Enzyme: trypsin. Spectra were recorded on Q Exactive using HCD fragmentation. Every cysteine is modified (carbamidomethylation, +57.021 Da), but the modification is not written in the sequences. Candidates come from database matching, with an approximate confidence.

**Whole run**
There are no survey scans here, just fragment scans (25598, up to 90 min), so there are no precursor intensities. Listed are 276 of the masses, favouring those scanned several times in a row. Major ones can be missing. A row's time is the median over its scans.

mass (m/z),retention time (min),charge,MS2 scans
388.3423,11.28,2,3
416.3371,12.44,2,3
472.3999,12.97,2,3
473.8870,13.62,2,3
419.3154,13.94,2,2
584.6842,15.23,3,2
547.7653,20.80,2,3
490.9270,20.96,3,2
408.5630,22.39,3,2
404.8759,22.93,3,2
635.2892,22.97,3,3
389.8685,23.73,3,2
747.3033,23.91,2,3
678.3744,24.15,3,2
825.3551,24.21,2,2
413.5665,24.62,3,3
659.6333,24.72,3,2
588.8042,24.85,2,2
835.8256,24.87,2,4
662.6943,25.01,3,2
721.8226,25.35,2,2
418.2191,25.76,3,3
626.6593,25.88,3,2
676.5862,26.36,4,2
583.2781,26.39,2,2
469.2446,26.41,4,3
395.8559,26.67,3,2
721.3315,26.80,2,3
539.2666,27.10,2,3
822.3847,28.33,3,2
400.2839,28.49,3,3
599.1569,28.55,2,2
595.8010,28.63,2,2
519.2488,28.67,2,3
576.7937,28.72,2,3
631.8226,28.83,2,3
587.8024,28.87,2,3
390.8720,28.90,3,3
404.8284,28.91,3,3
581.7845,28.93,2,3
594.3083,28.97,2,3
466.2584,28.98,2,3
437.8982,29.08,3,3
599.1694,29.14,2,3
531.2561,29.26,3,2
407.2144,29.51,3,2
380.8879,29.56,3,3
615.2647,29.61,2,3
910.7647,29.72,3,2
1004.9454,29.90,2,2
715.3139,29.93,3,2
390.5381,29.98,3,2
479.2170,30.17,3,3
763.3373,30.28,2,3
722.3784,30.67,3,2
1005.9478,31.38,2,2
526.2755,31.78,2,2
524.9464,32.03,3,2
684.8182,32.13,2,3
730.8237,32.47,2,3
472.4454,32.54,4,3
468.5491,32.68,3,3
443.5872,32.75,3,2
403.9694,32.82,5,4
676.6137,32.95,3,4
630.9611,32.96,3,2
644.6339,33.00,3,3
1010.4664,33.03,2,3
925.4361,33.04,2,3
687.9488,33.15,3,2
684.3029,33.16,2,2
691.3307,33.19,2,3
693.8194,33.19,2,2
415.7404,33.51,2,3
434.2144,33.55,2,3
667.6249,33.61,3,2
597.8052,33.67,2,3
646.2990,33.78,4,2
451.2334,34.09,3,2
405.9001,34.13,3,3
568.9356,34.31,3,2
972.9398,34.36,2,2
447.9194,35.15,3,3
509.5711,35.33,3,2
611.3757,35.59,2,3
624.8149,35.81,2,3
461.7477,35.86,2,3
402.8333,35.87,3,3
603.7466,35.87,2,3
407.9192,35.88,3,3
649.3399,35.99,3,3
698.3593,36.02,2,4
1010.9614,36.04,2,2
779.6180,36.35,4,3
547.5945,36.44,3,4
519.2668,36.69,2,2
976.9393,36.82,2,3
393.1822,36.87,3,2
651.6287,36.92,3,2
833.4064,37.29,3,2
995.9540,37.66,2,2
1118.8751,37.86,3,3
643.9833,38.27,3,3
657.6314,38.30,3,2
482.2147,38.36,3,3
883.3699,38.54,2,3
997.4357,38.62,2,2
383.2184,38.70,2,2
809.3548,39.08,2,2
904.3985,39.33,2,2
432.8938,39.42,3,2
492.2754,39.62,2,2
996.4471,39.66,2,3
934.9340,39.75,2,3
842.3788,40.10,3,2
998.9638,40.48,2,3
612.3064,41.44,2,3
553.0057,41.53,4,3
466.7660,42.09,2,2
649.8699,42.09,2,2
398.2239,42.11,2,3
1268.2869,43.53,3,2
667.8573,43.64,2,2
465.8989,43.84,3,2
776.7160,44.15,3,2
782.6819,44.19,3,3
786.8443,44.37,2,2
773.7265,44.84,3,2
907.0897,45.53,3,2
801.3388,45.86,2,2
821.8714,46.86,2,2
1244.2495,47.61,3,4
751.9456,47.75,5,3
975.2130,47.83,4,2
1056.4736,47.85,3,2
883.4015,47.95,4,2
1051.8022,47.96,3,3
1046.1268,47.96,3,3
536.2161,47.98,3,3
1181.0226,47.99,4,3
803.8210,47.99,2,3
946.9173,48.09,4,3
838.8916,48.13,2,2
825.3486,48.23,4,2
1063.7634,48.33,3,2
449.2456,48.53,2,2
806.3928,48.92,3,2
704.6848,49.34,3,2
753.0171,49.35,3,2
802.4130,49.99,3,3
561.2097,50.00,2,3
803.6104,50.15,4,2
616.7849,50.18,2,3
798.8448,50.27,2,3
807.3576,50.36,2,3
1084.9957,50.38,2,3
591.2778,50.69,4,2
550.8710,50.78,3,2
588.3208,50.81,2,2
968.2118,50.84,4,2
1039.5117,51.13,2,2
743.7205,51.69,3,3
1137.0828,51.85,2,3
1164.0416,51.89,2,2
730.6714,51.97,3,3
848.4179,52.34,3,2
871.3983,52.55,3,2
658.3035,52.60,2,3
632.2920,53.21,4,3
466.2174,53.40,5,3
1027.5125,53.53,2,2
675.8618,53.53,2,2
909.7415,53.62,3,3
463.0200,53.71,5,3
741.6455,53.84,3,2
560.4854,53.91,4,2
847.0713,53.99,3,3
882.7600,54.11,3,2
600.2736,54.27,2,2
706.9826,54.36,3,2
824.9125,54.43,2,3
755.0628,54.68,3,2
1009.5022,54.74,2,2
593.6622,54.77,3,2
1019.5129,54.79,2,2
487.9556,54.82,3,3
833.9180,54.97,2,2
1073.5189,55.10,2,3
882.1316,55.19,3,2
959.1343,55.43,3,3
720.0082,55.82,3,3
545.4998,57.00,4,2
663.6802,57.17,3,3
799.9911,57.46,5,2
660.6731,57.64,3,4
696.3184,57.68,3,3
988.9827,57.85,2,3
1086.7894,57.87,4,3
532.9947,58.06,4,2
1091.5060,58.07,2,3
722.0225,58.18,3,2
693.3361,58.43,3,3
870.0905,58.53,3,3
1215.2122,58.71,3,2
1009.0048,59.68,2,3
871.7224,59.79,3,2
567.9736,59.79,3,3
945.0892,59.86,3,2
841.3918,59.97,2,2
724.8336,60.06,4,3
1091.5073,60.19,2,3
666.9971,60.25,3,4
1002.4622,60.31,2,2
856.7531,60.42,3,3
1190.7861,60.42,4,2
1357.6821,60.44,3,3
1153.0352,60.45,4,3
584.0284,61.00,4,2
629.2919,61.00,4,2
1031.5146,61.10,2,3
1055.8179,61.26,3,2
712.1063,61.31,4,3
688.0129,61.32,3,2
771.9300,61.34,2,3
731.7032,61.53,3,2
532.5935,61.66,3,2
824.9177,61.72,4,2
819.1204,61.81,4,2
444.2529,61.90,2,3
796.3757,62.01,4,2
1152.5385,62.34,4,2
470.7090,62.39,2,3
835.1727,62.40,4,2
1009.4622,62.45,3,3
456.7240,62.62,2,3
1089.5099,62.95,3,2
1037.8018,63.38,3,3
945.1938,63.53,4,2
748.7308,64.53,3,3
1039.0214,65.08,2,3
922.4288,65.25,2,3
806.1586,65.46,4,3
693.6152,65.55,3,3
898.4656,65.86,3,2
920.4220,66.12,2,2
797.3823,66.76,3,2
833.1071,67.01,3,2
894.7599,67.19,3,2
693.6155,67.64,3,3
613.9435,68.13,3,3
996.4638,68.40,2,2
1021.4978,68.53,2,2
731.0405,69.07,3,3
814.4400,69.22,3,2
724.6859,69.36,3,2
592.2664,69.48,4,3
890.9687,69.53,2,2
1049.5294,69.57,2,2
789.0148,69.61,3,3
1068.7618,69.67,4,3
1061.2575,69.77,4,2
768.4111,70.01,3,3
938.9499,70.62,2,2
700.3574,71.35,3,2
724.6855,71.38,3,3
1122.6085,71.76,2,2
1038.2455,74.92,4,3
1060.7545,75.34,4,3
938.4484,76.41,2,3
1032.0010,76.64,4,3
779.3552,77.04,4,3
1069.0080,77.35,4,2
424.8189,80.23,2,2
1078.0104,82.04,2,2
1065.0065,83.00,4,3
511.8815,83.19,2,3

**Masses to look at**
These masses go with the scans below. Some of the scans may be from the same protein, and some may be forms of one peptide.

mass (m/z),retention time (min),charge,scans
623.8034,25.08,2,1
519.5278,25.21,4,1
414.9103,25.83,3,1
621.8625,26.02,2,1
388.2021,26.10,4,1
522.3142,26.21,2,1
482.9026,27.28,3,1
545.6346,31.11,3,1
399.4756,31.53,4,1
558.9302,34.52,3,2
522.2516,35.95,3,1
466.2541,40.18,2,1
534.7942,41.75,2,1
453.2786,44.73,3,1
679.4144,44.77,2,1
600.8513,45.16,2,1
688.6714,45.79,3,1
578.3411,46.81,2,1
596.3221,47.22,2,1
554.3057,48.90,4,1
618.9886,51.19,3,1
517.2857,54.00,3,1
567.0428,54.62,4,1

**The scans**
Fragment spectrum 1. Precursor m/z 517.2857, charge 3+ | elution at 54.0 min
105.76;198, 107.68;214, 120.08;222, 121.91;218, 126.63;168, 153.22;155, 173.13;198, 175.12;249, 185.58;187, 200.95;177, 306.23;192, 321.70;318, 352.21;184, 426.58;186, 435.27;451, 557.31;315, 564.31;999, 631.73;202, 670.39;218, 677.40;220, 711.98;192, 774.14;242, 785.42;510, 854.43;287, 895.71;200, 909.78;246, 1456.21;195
Proposed peptides:
#1 ALRESIDSLEFLR via the M+1 peak (99%)
Matched peaks: 175.12 = y1; 435.27 = y3; 564.31 = y4; 677.40 = y5; 557.31 = b5; 670.39 = b6; 785.42 = b7; 854.43 = b8-H2O; 120.08 = Imm-F

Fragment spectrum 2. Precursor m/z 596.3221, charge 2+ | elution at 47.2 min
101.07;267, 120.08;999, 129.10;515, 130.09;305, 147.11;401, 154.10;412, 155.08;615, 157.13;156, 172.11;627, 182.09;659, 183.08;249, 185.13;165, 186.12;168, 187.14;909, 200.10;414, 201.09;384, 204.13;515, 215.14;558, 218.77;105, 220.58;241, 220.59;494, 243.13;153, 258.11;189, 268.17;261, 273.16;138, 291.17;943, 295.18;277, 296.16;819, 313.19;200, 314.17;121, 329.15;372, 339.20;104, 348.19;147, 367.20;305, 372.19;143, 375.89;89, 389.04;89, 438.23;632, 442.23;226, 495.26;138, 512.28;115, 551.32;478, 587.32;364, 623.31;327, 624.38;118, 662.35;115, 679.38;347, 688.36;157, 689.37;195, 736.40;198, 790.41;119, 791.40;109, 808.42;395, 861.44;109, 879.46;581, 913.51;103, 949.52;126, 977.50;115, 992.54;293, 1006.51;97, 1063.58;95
Proposed peptides:
#1 QALAEQLFSGK (99%)
Matched peaks: 147.11 = y1; 204.13 = y2; 291.17 = y3; 438.23 = y4; 551.32 = y5; 679.38 = y6; 808.42 = y7; 879.46 = y8; 992.54 = y9; 1063.58 = y10; 200.10 = b2; 313.19 = b3; 129.10 = y1-H2O; 130.09 = y1-NH3; 186.12 = y2-H2O; 273.16 = y3-H2O; 662.35 = y6-NH3; 790.41 = y7-H2O; 791.40 = y7-NH3; 861.44 = y8-H2O; 182.09 = b2-H2O; 183.08 = b2-NH3; 295.18 = b3-H2O; 296.16 = b3-NH3; 367.20 = b4-NH3; 495.26 = b5-H2O; 623.31 = b6-H2O; 736.40 = b7-H2O; 101.07 = a1; 172.11 = a2; 587.32 = parent-H2O++; 157.13 = internal-AL-CO; 185.13 = internal-AL; 201.09 = internal-AE; 258.11 = internal-EQ; 314.17 = internal-LAE; 329.15 = internal-AEQ; 348.19 = internal-LFS; 442.23 = internal-LAEQ; 120.08 = Imm-F

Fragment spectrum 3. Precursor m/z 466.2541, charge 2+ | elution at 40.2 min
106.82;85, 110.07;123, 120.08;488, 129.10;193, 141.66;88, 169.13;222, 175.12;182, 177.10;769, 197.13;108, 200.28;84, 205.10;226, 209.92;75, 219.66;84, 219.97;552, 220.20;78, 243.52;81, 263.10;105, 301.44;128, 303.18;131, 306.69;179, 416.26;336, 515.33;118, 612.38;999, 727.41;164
Proposed peptides:
#1 GFDPVLGAR (99%)
Matched peaks: 175.12 = y1; 303.18 = y3; 416.26 = y4; 515.33 = y5; 612.38 = y6; 306.69 = y6++; 727.41 = y7; 205.10 = b2; 177.10 = a2; 169.13 = internal-PV-CO; 197.13 = internal-PV; 263.10 = internal-FD; 120.08 = Imm-F

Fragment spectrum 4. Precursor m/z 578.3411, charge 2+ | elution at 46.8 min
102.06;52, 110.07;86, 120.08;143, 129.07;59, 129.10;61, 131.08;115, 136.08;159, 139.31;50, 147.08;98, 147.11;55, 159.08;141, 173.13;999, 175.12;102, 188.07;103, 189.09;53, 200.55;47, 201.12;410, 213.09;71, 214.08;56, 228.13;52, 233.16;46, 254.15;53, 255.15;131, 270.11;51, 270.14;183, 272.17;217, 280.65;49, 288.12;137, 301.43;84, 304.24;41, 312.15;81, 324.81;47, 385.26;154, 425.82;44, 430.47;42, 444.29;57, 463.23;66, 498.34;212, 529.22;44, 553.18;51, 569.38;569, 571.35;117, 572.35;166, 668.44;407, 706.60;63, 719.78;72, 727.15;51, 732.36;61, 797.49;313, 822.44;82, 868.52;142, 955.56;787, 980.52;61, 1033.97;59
Proposed peptides:
#1 SLSAEVAIIPR (99%)
Matched peaks: 175.12 = y1; 272.17 = y2; 385.26 = y3; 498.34 = y4; 569.38 = y5; 668.44 = y6; 797.49 = y7; 868.52 = y8; 955.56 = y9; 201.12 = b2; 255.15 = y2-NH3; 270.14 = b3-H2O; 173.13 = a2; 131.08 = internal-SA-CO; 159.08 = internal-SA; 270.11 = internal-SAE-H2O; 288.12 = internal-SAE; 102.06 = Imm-E

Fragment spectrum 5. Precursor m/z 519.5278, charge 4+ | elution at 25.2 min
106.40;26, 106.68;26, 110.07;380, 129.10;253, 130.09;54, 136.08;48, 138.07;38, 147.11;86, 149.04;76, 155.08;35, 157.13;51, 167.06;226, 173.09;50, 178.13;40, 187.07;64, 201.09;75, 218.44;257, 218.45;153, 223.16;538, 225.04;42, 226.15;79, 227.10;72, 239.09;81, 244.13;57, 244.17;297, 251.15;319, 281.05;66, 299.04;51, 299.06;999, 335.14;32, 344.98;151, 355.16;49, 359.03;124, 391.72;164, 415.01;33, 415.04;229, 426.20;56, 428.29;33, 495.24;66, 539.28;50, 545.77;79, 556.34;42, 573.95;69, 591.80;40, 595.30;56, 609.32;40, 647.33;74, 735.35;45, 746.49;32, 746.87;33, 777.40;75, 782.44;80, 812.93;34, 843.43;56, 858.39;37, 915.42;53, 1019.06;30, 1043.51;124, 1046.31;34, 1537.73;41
Proposed peptides:
#1 HIAEETARAEGKPEQALPK (90%)
Matched peaks: 147.11 = y1; 244.17 = y2; 428.29 = y4; 556.34 = y5; 782.44 = y7; 391.72 = y7++; 812.93 = y15++; 251.15 = b2; 647.33 = b12++; 129.10 = y1-H2O; 130.09 = y1-NH3; 226.15 = y2-H2O; 545.77 = b10-H2O++; 223.16 = a2; 355.16 = internal-PEQ; 426.20 = internal-PEQA; 539.28 = internal-PEQAL; 110.07 = Imm-H

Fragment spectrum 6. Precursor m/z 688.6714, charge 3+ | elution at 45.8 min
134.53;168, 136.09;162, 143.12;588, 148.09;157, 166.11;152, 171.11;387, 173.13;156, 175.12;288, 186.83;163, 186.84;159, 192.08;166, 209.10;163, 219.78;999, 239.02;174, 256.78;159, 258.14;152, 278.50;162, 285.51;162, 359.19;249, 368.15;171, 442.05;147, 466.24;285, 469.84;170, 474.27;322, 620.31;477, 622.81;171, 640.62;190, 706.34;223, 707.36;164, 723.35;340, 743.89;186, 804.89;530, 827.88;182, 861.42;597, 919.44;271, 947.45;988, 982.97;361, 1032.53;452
Proposed peptides:
#1 VAGDLYNSLAERGEDAVER (99%)
Matched peaks: 175.12 = y1; 474.27 = y4; 622.81 = y11++; 723.35 = y13++; 804.89 = y14++; 861.42 = y15++; 947.45 = y17++; 982.97 = y18++; 171.11 = b2; 143.12 = a2

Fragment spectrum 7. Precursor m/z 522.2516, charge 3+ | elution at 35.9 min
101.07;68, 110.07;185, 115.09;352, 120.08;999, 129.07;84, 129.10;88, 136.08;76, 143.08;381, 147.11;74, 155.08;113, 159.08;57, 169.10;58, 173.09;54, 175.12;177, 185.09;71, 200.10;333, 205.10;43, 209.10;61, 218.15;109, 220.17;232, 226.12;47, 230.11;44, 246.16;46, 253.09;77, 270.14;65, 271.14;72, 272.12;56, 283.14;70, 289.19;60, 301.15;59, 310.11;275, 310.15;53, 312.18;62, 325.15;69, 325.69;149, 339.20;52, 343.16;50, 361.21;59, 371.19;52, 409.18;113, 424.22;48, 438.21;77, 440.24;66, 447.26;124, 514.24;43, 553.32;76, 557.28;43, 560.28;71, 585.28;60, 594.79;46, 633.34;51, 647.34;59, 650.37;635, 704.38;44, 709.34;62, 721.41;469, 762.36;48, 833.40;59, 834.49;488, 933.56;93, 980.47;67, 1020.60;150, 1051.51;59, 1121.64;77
Proposed peptides:
#1 FGATHAFADAESAAAK (99%)
Matched peaks: 147.11 = y1; 218.15 = y2; 289.19 = y3; 447.26 = y5; 647.34 = y7; 762.36 = y8; 833.40 = y9; 980.47 = y10; 1051.51 = y11; 594.79 = y12++; 709.34 = y15++; 205.10 = b2; 514.24 = b5; 585.28 = b6; 129.10 = y1-H2O; 557.28 = a6; 230.11 = internal-GAT; 301.15 = internal-SAAA; 310.15 = internal-ATH; 110.07 = Imm-H; 120.08 = Imm-F
Likely also present: AAGAATTSVIAPLQHR, 3+, precursor 521.96. Ions: 143.08 = b2; 175.12 = y1; 200.10 = b3; 271.14 = b4; 312.18 = y2; 440.24 = y3; 553.32 = y4; 650.37 = y5; 721.41 = y6; 834.49 = y7; 933.56 = y8; 1020.60 = y9; 1121.64 = y10

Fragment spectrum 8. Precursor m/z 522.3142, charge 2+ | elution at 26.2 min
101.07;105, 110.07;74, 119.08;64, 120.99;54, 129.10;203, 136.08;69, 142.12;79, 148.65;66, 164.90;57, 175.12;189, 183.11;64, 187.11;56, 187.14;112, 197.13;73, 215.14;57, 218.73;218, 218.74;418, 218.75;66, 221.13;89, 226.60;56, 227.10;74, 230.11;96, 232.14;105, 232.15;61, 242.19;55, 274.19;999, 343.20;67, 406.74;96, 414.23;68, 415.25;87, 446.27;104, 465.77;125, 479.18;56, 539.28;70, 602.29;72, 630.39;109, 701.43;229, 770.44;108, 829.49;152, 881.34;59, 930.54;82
Proposed peptides:
#1 LTQALKDVR (99%)
Matched peaks: 175.12 = y1; 274.19 = y2; 630.39 = y5; 701.43 = y6; 829.49 = y7; 415.25 = y7++; 930.54 = y8; 465.77 = y8++; 215.14 = b2; 343.20 = b3; 414.23 = b4; 770.44 = b7; 406.74 = y7-NH3++; 197.13 = b2-H2O; 187.14 = a2; 230.11 = internal-TQ; 242.19 = internal-LK; 101.07 = Imm-Q

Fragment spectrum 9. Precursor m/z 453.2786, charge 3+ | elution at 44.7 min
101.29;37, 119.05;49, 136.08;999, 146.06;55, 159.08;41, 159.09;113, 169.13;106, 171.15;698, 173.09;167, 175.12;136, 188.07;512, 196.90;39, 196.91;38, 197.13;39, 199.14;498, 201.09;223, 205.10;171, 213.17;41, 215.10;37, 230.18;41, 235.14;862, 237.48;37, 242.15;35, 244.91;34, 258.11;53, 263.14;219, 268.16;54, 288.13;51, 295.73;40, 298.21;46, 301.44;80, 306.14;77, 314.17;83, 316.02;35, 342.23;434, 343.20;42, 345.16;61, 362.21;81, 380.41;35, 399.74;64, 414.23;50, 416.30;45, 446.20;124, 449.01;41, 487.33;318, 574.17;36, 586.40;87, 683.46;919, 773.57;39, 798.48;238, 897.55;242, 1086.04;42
Proposed peptides:
#1 YVVVVDPVALKR (99%)
Matched peaks: 175.12 = y1; 416.30 = y3; 487.33 = y4; 586.40 = y5; 683.46 = y6; 342.23 = y6++; 798.48 = y7; 399.74 = y7++; 897.55 = y8; 263.14 = b2; 362.21 = b3; 235.14 = a2; 169.13 = internal-PV-CO; 171.15 = internal-VV-CO; 197.13 = internal-PV; 199.14 = internal-VV; 215.10 = internal-VD; 268.16 = internal-PVA; 298.21 = internal-VVV; 314.17 = internal-VVD; 136.08 = Imm-Y

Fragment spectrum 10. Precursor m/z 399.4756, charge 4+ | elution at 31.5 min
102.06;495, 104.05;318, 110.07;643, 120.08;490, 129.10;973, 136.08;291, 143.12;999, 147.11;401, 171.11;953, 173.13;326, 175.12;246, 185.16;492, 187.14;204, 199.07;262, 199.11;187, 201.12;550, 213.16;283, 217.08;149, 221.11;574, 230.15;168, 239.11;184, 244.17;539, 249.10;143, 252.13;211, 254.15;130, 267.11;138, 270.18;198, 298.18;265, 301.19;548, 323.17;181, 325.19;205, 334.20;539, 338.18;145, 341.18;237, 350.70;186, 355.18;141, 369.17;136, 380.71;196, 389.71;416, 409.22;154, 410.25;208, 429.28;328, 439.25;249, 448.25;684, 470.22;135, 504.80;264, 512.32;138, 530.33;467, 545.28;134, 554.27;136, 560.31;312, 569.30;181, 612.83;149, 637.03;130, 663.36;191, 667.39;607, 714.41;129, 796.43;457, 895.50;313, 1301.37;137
Proposed peptides:
#1 VAVTSEIVEHTKGPK (99%)
Matched peaks: 147.11 = y1; 244.17 = y2; 301.19 = y3; 429.28 = y4; 530.33 = y5; 667.39 = y6; 334.20 = y6++; 796.43 = y7; 895.50 = y8; 448.25 = y8++; 504.80 = y9++; 612.83 = y11++; 663.36 = y12++; 171.11 = b2; 270.18 = b3; 129.10 = y1-H2O; 512.32 = y5-H2O; 325.19 = y6-H2O++; 389.71 = y7-H2O++; 439.25 = y8-H2O++; 560.31 = y10-H2O++; 569.30 = b6-H2O; 143.12 = a2; 173.13 = internal-VT-CO; 185.16 = internal-IV-CO; 199.07 = internal-SE-H2O; 201.12 = internal-VT; 213.16 = internal-IV; 217.08 = internal-SE; 230.15 = internal-TK; 239.11 = internal-HT; 249.10 = internal-EH-H2O; 267.11 = internal-EH; 102.06 = Imm-E; 110.07 = Imm-H

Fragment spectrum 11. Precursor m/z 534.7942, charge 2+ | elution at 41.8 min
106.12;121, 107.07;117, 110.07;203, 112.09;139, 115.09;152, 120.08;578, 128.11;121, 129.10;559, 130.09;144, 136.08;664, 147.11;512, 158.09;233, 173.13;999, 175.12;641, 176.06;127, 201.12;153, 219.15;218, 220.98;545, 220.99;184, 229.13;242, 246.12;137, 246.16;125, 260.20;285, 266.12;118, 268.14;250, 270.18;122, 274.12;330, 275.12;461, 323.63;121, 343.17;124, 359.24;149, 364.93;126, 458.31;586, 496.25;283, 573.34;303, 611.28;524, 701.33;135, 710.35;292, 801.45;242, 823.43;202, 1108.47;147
Proposed peptides:
#1 [Gln->pyro-Glu]-QRLDDVLAR (99%)
Matched peaks: 175.12 = y1; 246.16 = y2; 359.24 = y3; 458.31 = y4; 573.34 = y5; 801.45 = y7; 268.14 = b2; 496.25 = b4; 611.28 = b5; 710.35 = b6; 823.43 = b7; 158.09 = y1-NH3; 229.13 = y2-NH3; 112.09 = Imm-R-NH3

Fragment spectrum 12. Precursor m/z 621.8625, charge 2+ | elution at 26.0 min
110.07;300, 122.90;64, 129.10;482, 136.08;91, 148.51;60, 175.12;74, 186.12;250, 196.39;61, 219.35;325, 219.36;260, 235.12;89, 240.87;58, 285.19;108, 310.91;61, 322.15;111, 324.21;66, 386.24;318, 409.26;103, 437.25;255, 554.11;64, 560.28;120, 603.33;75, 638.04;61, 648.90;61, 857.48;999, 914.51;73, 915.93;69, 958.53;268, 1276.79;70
Proposed peptides:
#1 VGKTPSATAALAR (90%)
Matched peaks: 175.12 = y1; 857.48 = y9; 958.53 = y10; 285.19 = b3; 386.24 = b4; 129.10 = a2; 186.12 = internal-GK

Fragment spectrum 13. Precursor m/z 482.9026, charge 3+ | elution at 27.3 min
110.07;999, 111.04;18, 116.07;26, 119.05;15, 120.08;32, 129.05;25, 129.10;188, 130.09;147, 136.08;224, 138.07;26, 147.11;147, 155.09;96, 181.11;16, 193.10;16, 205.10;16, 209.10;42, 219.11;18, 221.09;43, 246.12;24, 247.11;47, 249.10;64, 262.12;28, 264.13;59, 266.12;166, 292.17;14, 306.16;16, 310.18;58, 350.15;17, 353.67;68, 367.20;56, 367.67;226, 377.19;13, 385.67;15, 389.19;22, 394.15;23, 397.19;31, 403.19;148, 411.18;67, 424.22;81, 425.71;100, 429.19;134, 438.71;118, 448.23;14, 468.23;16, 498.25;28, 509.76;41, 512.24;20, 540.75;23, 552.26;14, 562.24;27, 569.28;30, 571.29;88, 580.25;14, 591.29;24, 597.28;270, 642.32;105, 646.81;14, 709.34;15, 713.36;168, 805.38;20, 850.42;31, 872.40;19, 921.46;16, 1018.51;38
Proposed peptides:
#1 HQYPAHAAFGGYK (99%)
Matched peaks: 147.11 = y1; 310.18 = y2; 367.20 = y3; 424.22 = y4; 571.29 = y5; 642.32 = y6; 713.36 = y7; 850.42 = y8; 425.71 = y8++; 921.46 = y9; 1018.51 = y10; 509.76 = y10++; 591.29 = y11++; 266.12 = b2; 429.19 = b3; 597.28 = b5; 367.67 = b6++; 805.38 = b7; 403.19 = b7++; 438.71 = b8++; 512.24 = b9++; 540.75 = b10++; 129.10 = y1-H2O; 130.09 = y1-NH3; 292.17 = y2-H2O; 646.81 = y12-NH3++; 249.10 = b2-NH3; 411.18 = b3-H2O; 580.25 = b5-NH3; 181.11 = internal-AH-CO; 193.10 = internal-GY-CO; 205.10 = internal-FG; 209.10 = internal-AH; 219.11 = internal-AF; 221.09 = internal-GY; 262.12 = internal-FGG; 306.16 = internal-PAH; 377.19 = internal-PAHA; 448.23 = internal-PAHAA; 110.07 = Imm-H; 120.08 = Imm-F; 136.08 = Imm-Y

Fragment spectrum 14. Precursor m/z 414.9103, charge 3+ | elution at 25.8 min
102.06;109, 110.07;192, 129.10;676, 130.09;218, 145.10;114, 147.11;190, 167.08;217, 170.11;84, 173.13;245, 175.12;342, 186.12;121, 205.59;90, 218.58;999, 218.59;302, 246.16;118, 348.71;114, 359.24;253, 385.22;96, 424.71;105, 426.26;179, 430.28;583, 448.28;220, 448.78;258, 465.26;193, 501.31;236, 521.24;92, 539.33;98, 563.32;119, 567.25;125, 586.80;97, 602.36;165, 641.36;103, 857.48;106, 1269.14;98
Proposed peptides:
#1 VGKTPSATAALAR (99%)
Matched peaks: 175.12 = y1; 246.16 = y2; 359.24 = y3; 430.28 = y4; 501.31 = y5; 602.36 = y6; 857.48 = y9; 641.36 = b7; 563.32 = y12-H2O++; 129.10 = a2

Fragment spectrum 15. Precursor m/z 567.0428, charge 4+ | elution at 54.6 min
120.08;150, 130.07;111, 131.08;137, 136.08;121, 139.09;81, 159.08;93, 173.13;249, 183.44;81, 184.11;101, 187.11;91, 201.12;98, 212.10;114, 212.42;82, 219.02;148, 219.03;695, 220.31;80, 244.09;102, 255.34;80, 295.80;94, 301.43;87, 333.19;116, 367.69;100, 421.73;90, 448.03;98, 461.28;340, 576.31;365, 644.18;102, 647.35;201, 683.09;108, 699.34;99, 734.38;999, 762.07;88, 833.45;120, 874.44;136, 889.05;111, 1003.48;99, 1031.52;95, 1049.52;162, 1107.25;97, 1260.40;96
Proposed peptides:
#1 AGTVDRFLNELDTVSADSARK (90%)
Matched peaks: 461.28 = y4; 576.31 = y5; 647.35 = y6; 734.38 = y7; 367.69 = y7++; 833.45 = y8; 1049.52 = y10; 212.10 = b3-H2O; 421.73 = b8-H2O++; 131.08 = internal-GT-CO; 159.08 = internal-GT; 173.13 = internal-TV-CO; 187.11 = internal-VS; 201.12 = internal-TV; 244.09 = internal-NE; 120.08 = Imm-F

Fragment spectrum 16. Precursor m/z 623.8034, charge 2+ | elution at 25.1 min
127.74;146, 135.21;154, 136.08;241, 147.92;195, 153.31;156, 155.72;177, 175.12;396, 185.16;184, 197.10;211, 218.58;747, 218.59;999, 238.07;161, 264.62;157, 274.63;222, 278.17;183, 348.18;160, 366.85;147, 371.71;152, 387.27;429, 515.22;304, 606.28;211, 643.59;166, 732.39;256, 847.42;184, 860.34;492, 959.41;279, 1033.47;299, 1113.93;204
Proposed peptides:
#1 GRADDTEDVIR (99%)
Matched peaks: 175.12 = y1; 387.27 = y3; 732.39 = y6; 847.42 = y7; 1033.47 = y9; 515.22 = b5; 860.34 = b8; 959.41 = b9; 197.10 = b2-NH3

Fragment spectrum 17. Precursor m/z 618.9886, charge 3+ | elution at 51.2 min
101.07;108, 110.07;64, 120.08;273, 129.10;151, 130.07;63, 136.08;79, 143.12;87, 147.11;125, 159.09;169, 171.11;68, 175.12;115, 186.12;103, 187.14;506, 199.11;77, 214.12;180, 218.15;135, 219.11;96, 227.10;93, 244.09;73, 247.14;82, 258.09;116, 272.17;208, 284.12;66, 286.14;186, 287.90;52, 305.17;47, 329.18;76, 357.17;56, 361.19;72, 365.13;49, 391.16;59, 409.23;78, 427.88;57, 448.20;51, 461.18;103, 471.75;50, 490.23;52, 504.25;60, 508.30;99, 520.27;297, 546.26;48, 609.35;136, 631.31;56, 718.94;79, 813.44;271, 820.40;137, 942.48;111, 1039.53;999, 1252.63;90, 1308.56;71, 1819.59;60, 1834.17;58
Proposed peptides:
#1 IGDAFVNVPEGFTVHPR (99%)
Matched peaks: 175.12 = y1; 272.17 = y2; 409.23 = y3; 508.30 = y4; 609.35 = y5; 305.17 = y5++; 813.44 = y7; 942.48 = y8; 1039.53 = y9; 520.27 = y9++; 1252.63 = y11; 171.11 = b2; 286.14 = b3; 357.17 = b4; 504.25 = b5; 143.12 = a2; 329.18 = a4; 186.12 = internal-VN-CO; 199.11 = internal-PE-CO; 214.12 = internal-VN; 219.11 = internal-AF; 227.10 = internal-PE; 244.09 = internal-GDA; 247.14 = internal-FV; 284.12 = internal-PEG; 361.19 = internal-FVN; 391.16 = internal-GDAF; 631.31 = internal-PEGFTV; 110.07 = Imm-H; 120.08 = Imm-F

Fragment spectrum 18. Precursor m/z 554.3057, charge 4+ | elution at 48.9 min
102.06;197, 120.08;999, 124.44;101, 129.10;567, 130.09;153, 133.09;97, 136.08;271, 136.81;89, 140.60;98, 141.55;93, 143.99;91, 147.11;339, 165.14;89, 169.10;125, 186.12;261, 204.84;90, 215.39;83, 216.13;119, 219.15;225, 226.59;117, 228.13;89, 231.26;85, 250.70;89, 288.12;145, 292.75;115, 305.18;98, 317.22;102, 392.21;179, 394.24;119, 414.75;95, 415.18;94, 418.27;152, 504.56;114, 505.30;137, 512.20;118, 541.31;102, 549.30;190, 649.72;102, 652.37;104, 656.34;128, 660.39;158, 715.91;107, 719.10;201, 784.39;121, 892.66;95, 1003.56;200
Proposed peptides:
#1 KPPAFDQLEGKTEILETGIK (90%)
Matched peaks: 147.11 = y1; 317.22 = y3; 418.27 = y4; 660.39 = y6; 1003.56 = y9; 715.91 = y13++; 394.24 = b4; 541.31 = b5; 656.34 = b6; 784.39 = b7; 129.10 = y1-H2O; 130.09 = y1-NH3; 288.12 = internal-ETG; 102.06 = Imm-E; 120.08 = Imm-F

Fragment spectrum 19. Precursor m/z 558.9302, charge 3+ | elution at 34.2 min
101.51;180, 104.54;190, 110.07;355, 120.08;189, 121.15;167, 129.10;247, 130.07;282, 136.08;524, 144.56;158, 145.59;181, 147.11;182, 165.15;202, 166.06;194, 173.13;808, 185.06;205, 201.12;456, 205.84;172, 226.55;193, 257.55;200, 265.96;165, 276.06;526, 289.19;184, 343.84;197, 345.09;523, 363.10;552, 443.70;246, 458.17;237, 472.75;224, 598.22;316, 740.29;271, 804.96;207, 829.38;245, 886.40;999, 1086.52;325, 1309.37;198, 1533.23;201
Proposed peptides:
#1 CDSIISIGGGSSHDAAK (90%)
Matched peaks: 147.11 = y1; 289.19 = y3; 829.38 = y9; 886.40 = y10; 443.70 = y10++; 1086.52 = y12; 276.06 = b2; 363.10 = b3; 129.10 = y1-H2O; 201.12 = y2-NH3; 345.09 = b3-H2O; 458.17 = b4-H2O; 110.07 = Imm-H

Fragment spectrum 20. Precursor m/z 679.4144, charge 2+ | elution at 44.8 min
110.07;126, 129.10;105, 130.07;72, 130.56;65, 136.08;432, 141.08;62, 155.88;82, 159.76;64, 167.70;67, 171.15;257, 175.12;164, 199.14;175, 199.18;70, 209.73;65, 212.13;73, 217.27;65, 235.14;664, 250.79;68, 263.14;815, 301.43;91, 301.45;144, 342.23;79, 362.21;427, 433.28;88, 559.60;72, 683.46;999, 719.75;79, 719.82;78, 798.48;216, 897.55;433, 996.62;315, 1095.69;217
The same neutral mass as scan 9, in a different charge state and at about the same time. The peaks in common include that scan's b2, b3, y1, y6, y6++, y7 and y8.
Proposed peptides:
#1 YVVVVDPVALKR (99%)
Matched peaks: 175.12 = y1; 683.46 = y6; 342.23 = y6++; 798.48 = y7; 897.55 = y8; 996.62 = y9; 1095.69 = y10; 263.14 = b2; 362.21 = b3; 235.14 = a2; 171.15 = internal-VV-CO; 199.14 = internal-VV; 136.08 = Imm-Y

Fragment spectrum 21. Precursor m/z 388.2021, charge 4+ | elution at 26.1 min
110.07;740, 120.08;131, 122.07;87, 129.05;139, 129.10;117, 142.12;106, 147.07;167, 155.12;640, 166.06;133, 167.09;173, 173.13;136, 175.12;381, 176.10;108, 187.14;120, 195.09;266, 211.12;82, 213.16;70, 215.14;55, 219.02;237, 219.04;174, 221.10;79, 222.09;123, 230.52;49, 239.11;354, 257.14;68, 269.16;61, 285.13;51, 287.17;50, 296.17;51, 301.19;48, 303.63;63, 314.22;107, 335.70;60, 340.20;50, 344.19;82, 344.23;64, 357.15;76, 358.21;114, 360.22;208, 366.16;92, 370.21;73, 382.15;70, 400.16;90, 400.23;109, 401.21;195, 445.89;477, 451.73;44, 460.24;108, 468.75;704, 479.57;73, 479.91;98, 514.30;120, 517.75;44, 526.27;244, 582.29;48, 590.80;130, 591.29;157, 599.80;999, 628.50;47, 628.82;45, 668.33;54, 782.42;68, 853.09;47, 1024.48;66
Proposed peptides:
#1 ITHFDHERIPER (99%)
Matched peaks: 175.12 = y1; 401.21 = y3; 514.30 = y4; 335.70 = y5++; 400.23 = y6++; 468.75 = y7++; 526.27 = y8++; 599.80 = y9++; 668.33 = y10++; 445.89 = y10+++; 479.57 = y11+++; 215.14 = b2; 782.42 = y6-NH3; 460.24 = y7-NH3++; 517.75 = y8-NH3++; 590.80 = y9-H2O++; 591.29 = y9-NH3++; 187.14 = a2; 211.12 = internal-TH-CO; 221.10 = internal-TH-H2O; 239.11 = internal-TH; 257.14 = internal-HF-CO; 285.13 = internal-HF; 400.16 = internal-HFD; 110.07 = Imm-H; 120.08 = Imm-F; 479.91 = y11+++ isotope

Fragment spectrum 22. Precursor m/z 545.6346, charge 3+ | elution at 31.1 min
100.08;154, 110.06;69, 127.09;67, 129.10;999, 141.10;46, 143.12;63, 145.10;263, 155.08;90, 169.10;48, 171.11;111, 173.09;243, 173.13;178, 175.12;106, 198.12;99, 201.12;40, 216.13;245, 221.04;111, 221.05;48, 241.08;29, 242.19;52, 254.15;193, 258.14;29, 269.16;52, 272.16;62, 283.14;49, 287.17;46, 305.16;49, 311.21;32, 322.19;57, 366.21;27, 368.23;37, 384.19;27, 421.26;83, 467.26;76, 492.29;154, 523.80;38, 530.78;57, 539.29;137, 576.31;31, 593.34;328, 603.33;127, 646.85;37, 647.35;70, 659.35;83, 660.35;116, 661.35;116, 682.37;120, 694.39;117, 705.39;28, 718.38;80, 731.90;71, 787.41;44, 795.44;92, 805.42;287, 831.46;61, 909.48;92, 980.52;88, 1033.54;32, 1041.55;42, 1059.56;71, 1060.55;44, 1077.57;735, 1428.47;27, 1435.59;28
Proposed peptides:
#1 ATVASKPANTTTAVFR (99%)
Matched peaks: 175.12 = y1; 322.19 = y2; 421.26 = y3; 492.29 = y4; 593.34 = y5; 694.39 = y6; 795.44 = y7; 909.48 = y8; 980.52 = y9; 1077.57 = y10; 539.29 = y10++; 603.33 = y11++; 646.85 = y12++; 682.37 = y13++; 731.90 = y14++; 173.09 = b2; 272.16 = b3; 305.16 = y2-NH3; 576.31 = y5-NH3; 1059.56 = y10-H2O; 1060.55 = y10-NH3; 530.78 = y10-NH3++; 155.08 = b2-H2O; 254.15 = b3-H2O; 145.10 = a2; 141.10 = internal-PA-CO; 143.12 = internal-VA-CO; 169.10 = internal-PA; 171.11 = internal-VA; 173.13 = internal-TV-CO; 198.12 = internal-SK-H2O; 201.12 = internal-TV; 216.13 = internal-SK; 258.14 = internal-VAS; 269.16 = internal-ASK-H2O; 283.14 = internal-PAN; 287.17 = internal-ASK; 384.19 = internal-PANT

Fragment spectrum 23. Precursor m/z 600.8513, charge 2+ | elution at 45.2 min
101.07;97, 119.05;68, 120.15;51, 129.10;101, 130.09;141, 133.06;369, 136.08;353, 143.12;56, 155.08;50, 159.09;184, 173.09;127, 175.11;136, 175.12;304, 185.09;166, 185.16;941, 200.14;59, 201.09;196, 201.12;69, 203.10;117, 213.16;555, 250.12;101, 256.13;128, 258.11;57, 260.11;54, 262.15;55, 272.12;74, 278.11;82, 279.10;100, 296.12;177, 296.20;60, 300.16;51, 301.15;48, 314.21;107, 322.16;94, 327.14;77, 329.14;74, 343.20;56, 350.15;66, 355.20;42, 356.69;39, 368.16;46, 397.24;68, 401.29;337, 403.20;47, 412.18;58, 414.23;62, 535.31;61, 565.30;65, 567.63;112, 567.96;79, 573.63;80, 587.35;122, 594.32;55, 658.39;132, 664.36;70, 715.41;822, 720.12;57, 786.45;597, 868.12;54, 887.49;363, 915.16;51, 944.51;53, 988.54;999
Proposed peptides:
#1 LVTTAGAADLLR (99%)
Matched peaks: 175.12 = y1; 401.29 = y3; 587.35 = y5; 658.39 = y6; 715.41 = y7; 786.45 = y8; 887.49 = y9; 988.54 = y10; 213.16 = b2; 314.21 = b3; 535.31 = y11-H2O++; 296.20 = b3-H2O; 397.24 = b4-H2O; 185.16 = a2; 155.08 = internal-TA-H2O; 173.09 = internal-TA; 175.11 = internal-TT-CO; 185.09 = internal-TT-H2O; 201.12 = internal-VT; 203.10 = internal-TT; 258.11 = internal-AAD; 300.16 = internal-ADL; 301.15 = internal-TAGA

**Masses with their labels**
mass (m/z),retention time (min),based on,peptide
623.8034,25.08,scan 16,GRADDTEDVIR
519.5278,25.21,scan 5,HIAEETARAEGKPEQALPK
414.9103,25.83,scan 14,VGKTPSATAALAR
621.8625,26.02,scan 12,VGKTPSATAALAR
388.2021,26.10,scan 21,ITHFDHERIPER
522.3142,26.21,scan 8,LTQALKDVR
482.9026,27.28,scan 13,HQYPAHAAFGGYK
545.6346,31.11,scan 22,ATVASKPANTTTAVFR
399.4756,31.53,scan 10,VAVTSEIVEHTKGPK
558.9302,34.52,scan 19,CDSIISIGGGSSHDAAK
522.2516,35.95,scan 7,FGATHAFADAESAAAK
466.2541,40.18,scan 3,GFDPVLGAR
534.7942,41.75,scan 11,[Gln->pyro-Glu]-QRLDDVLAR
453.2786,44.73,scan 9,YVVVVDPVALKR
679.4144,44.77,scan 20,YVVVVDPVALKR
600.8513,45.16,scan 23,LVTTAGAADLLR
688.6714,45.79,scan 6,VAGDLYNSLAERGEDAVER
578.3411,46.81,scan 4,SLSAEVAIIPR
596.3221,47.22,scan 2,QALAEQLFSGK
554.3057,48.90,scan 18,KPPAFDQLEGKTEILETGIK
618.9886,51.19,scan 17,IGDAFVNVPEGFTVHPR
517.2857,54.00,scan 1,ALRESIDSLEFLR via the M+1 peak
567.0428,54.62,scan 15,AGTVDRFLNELDTVSADSARK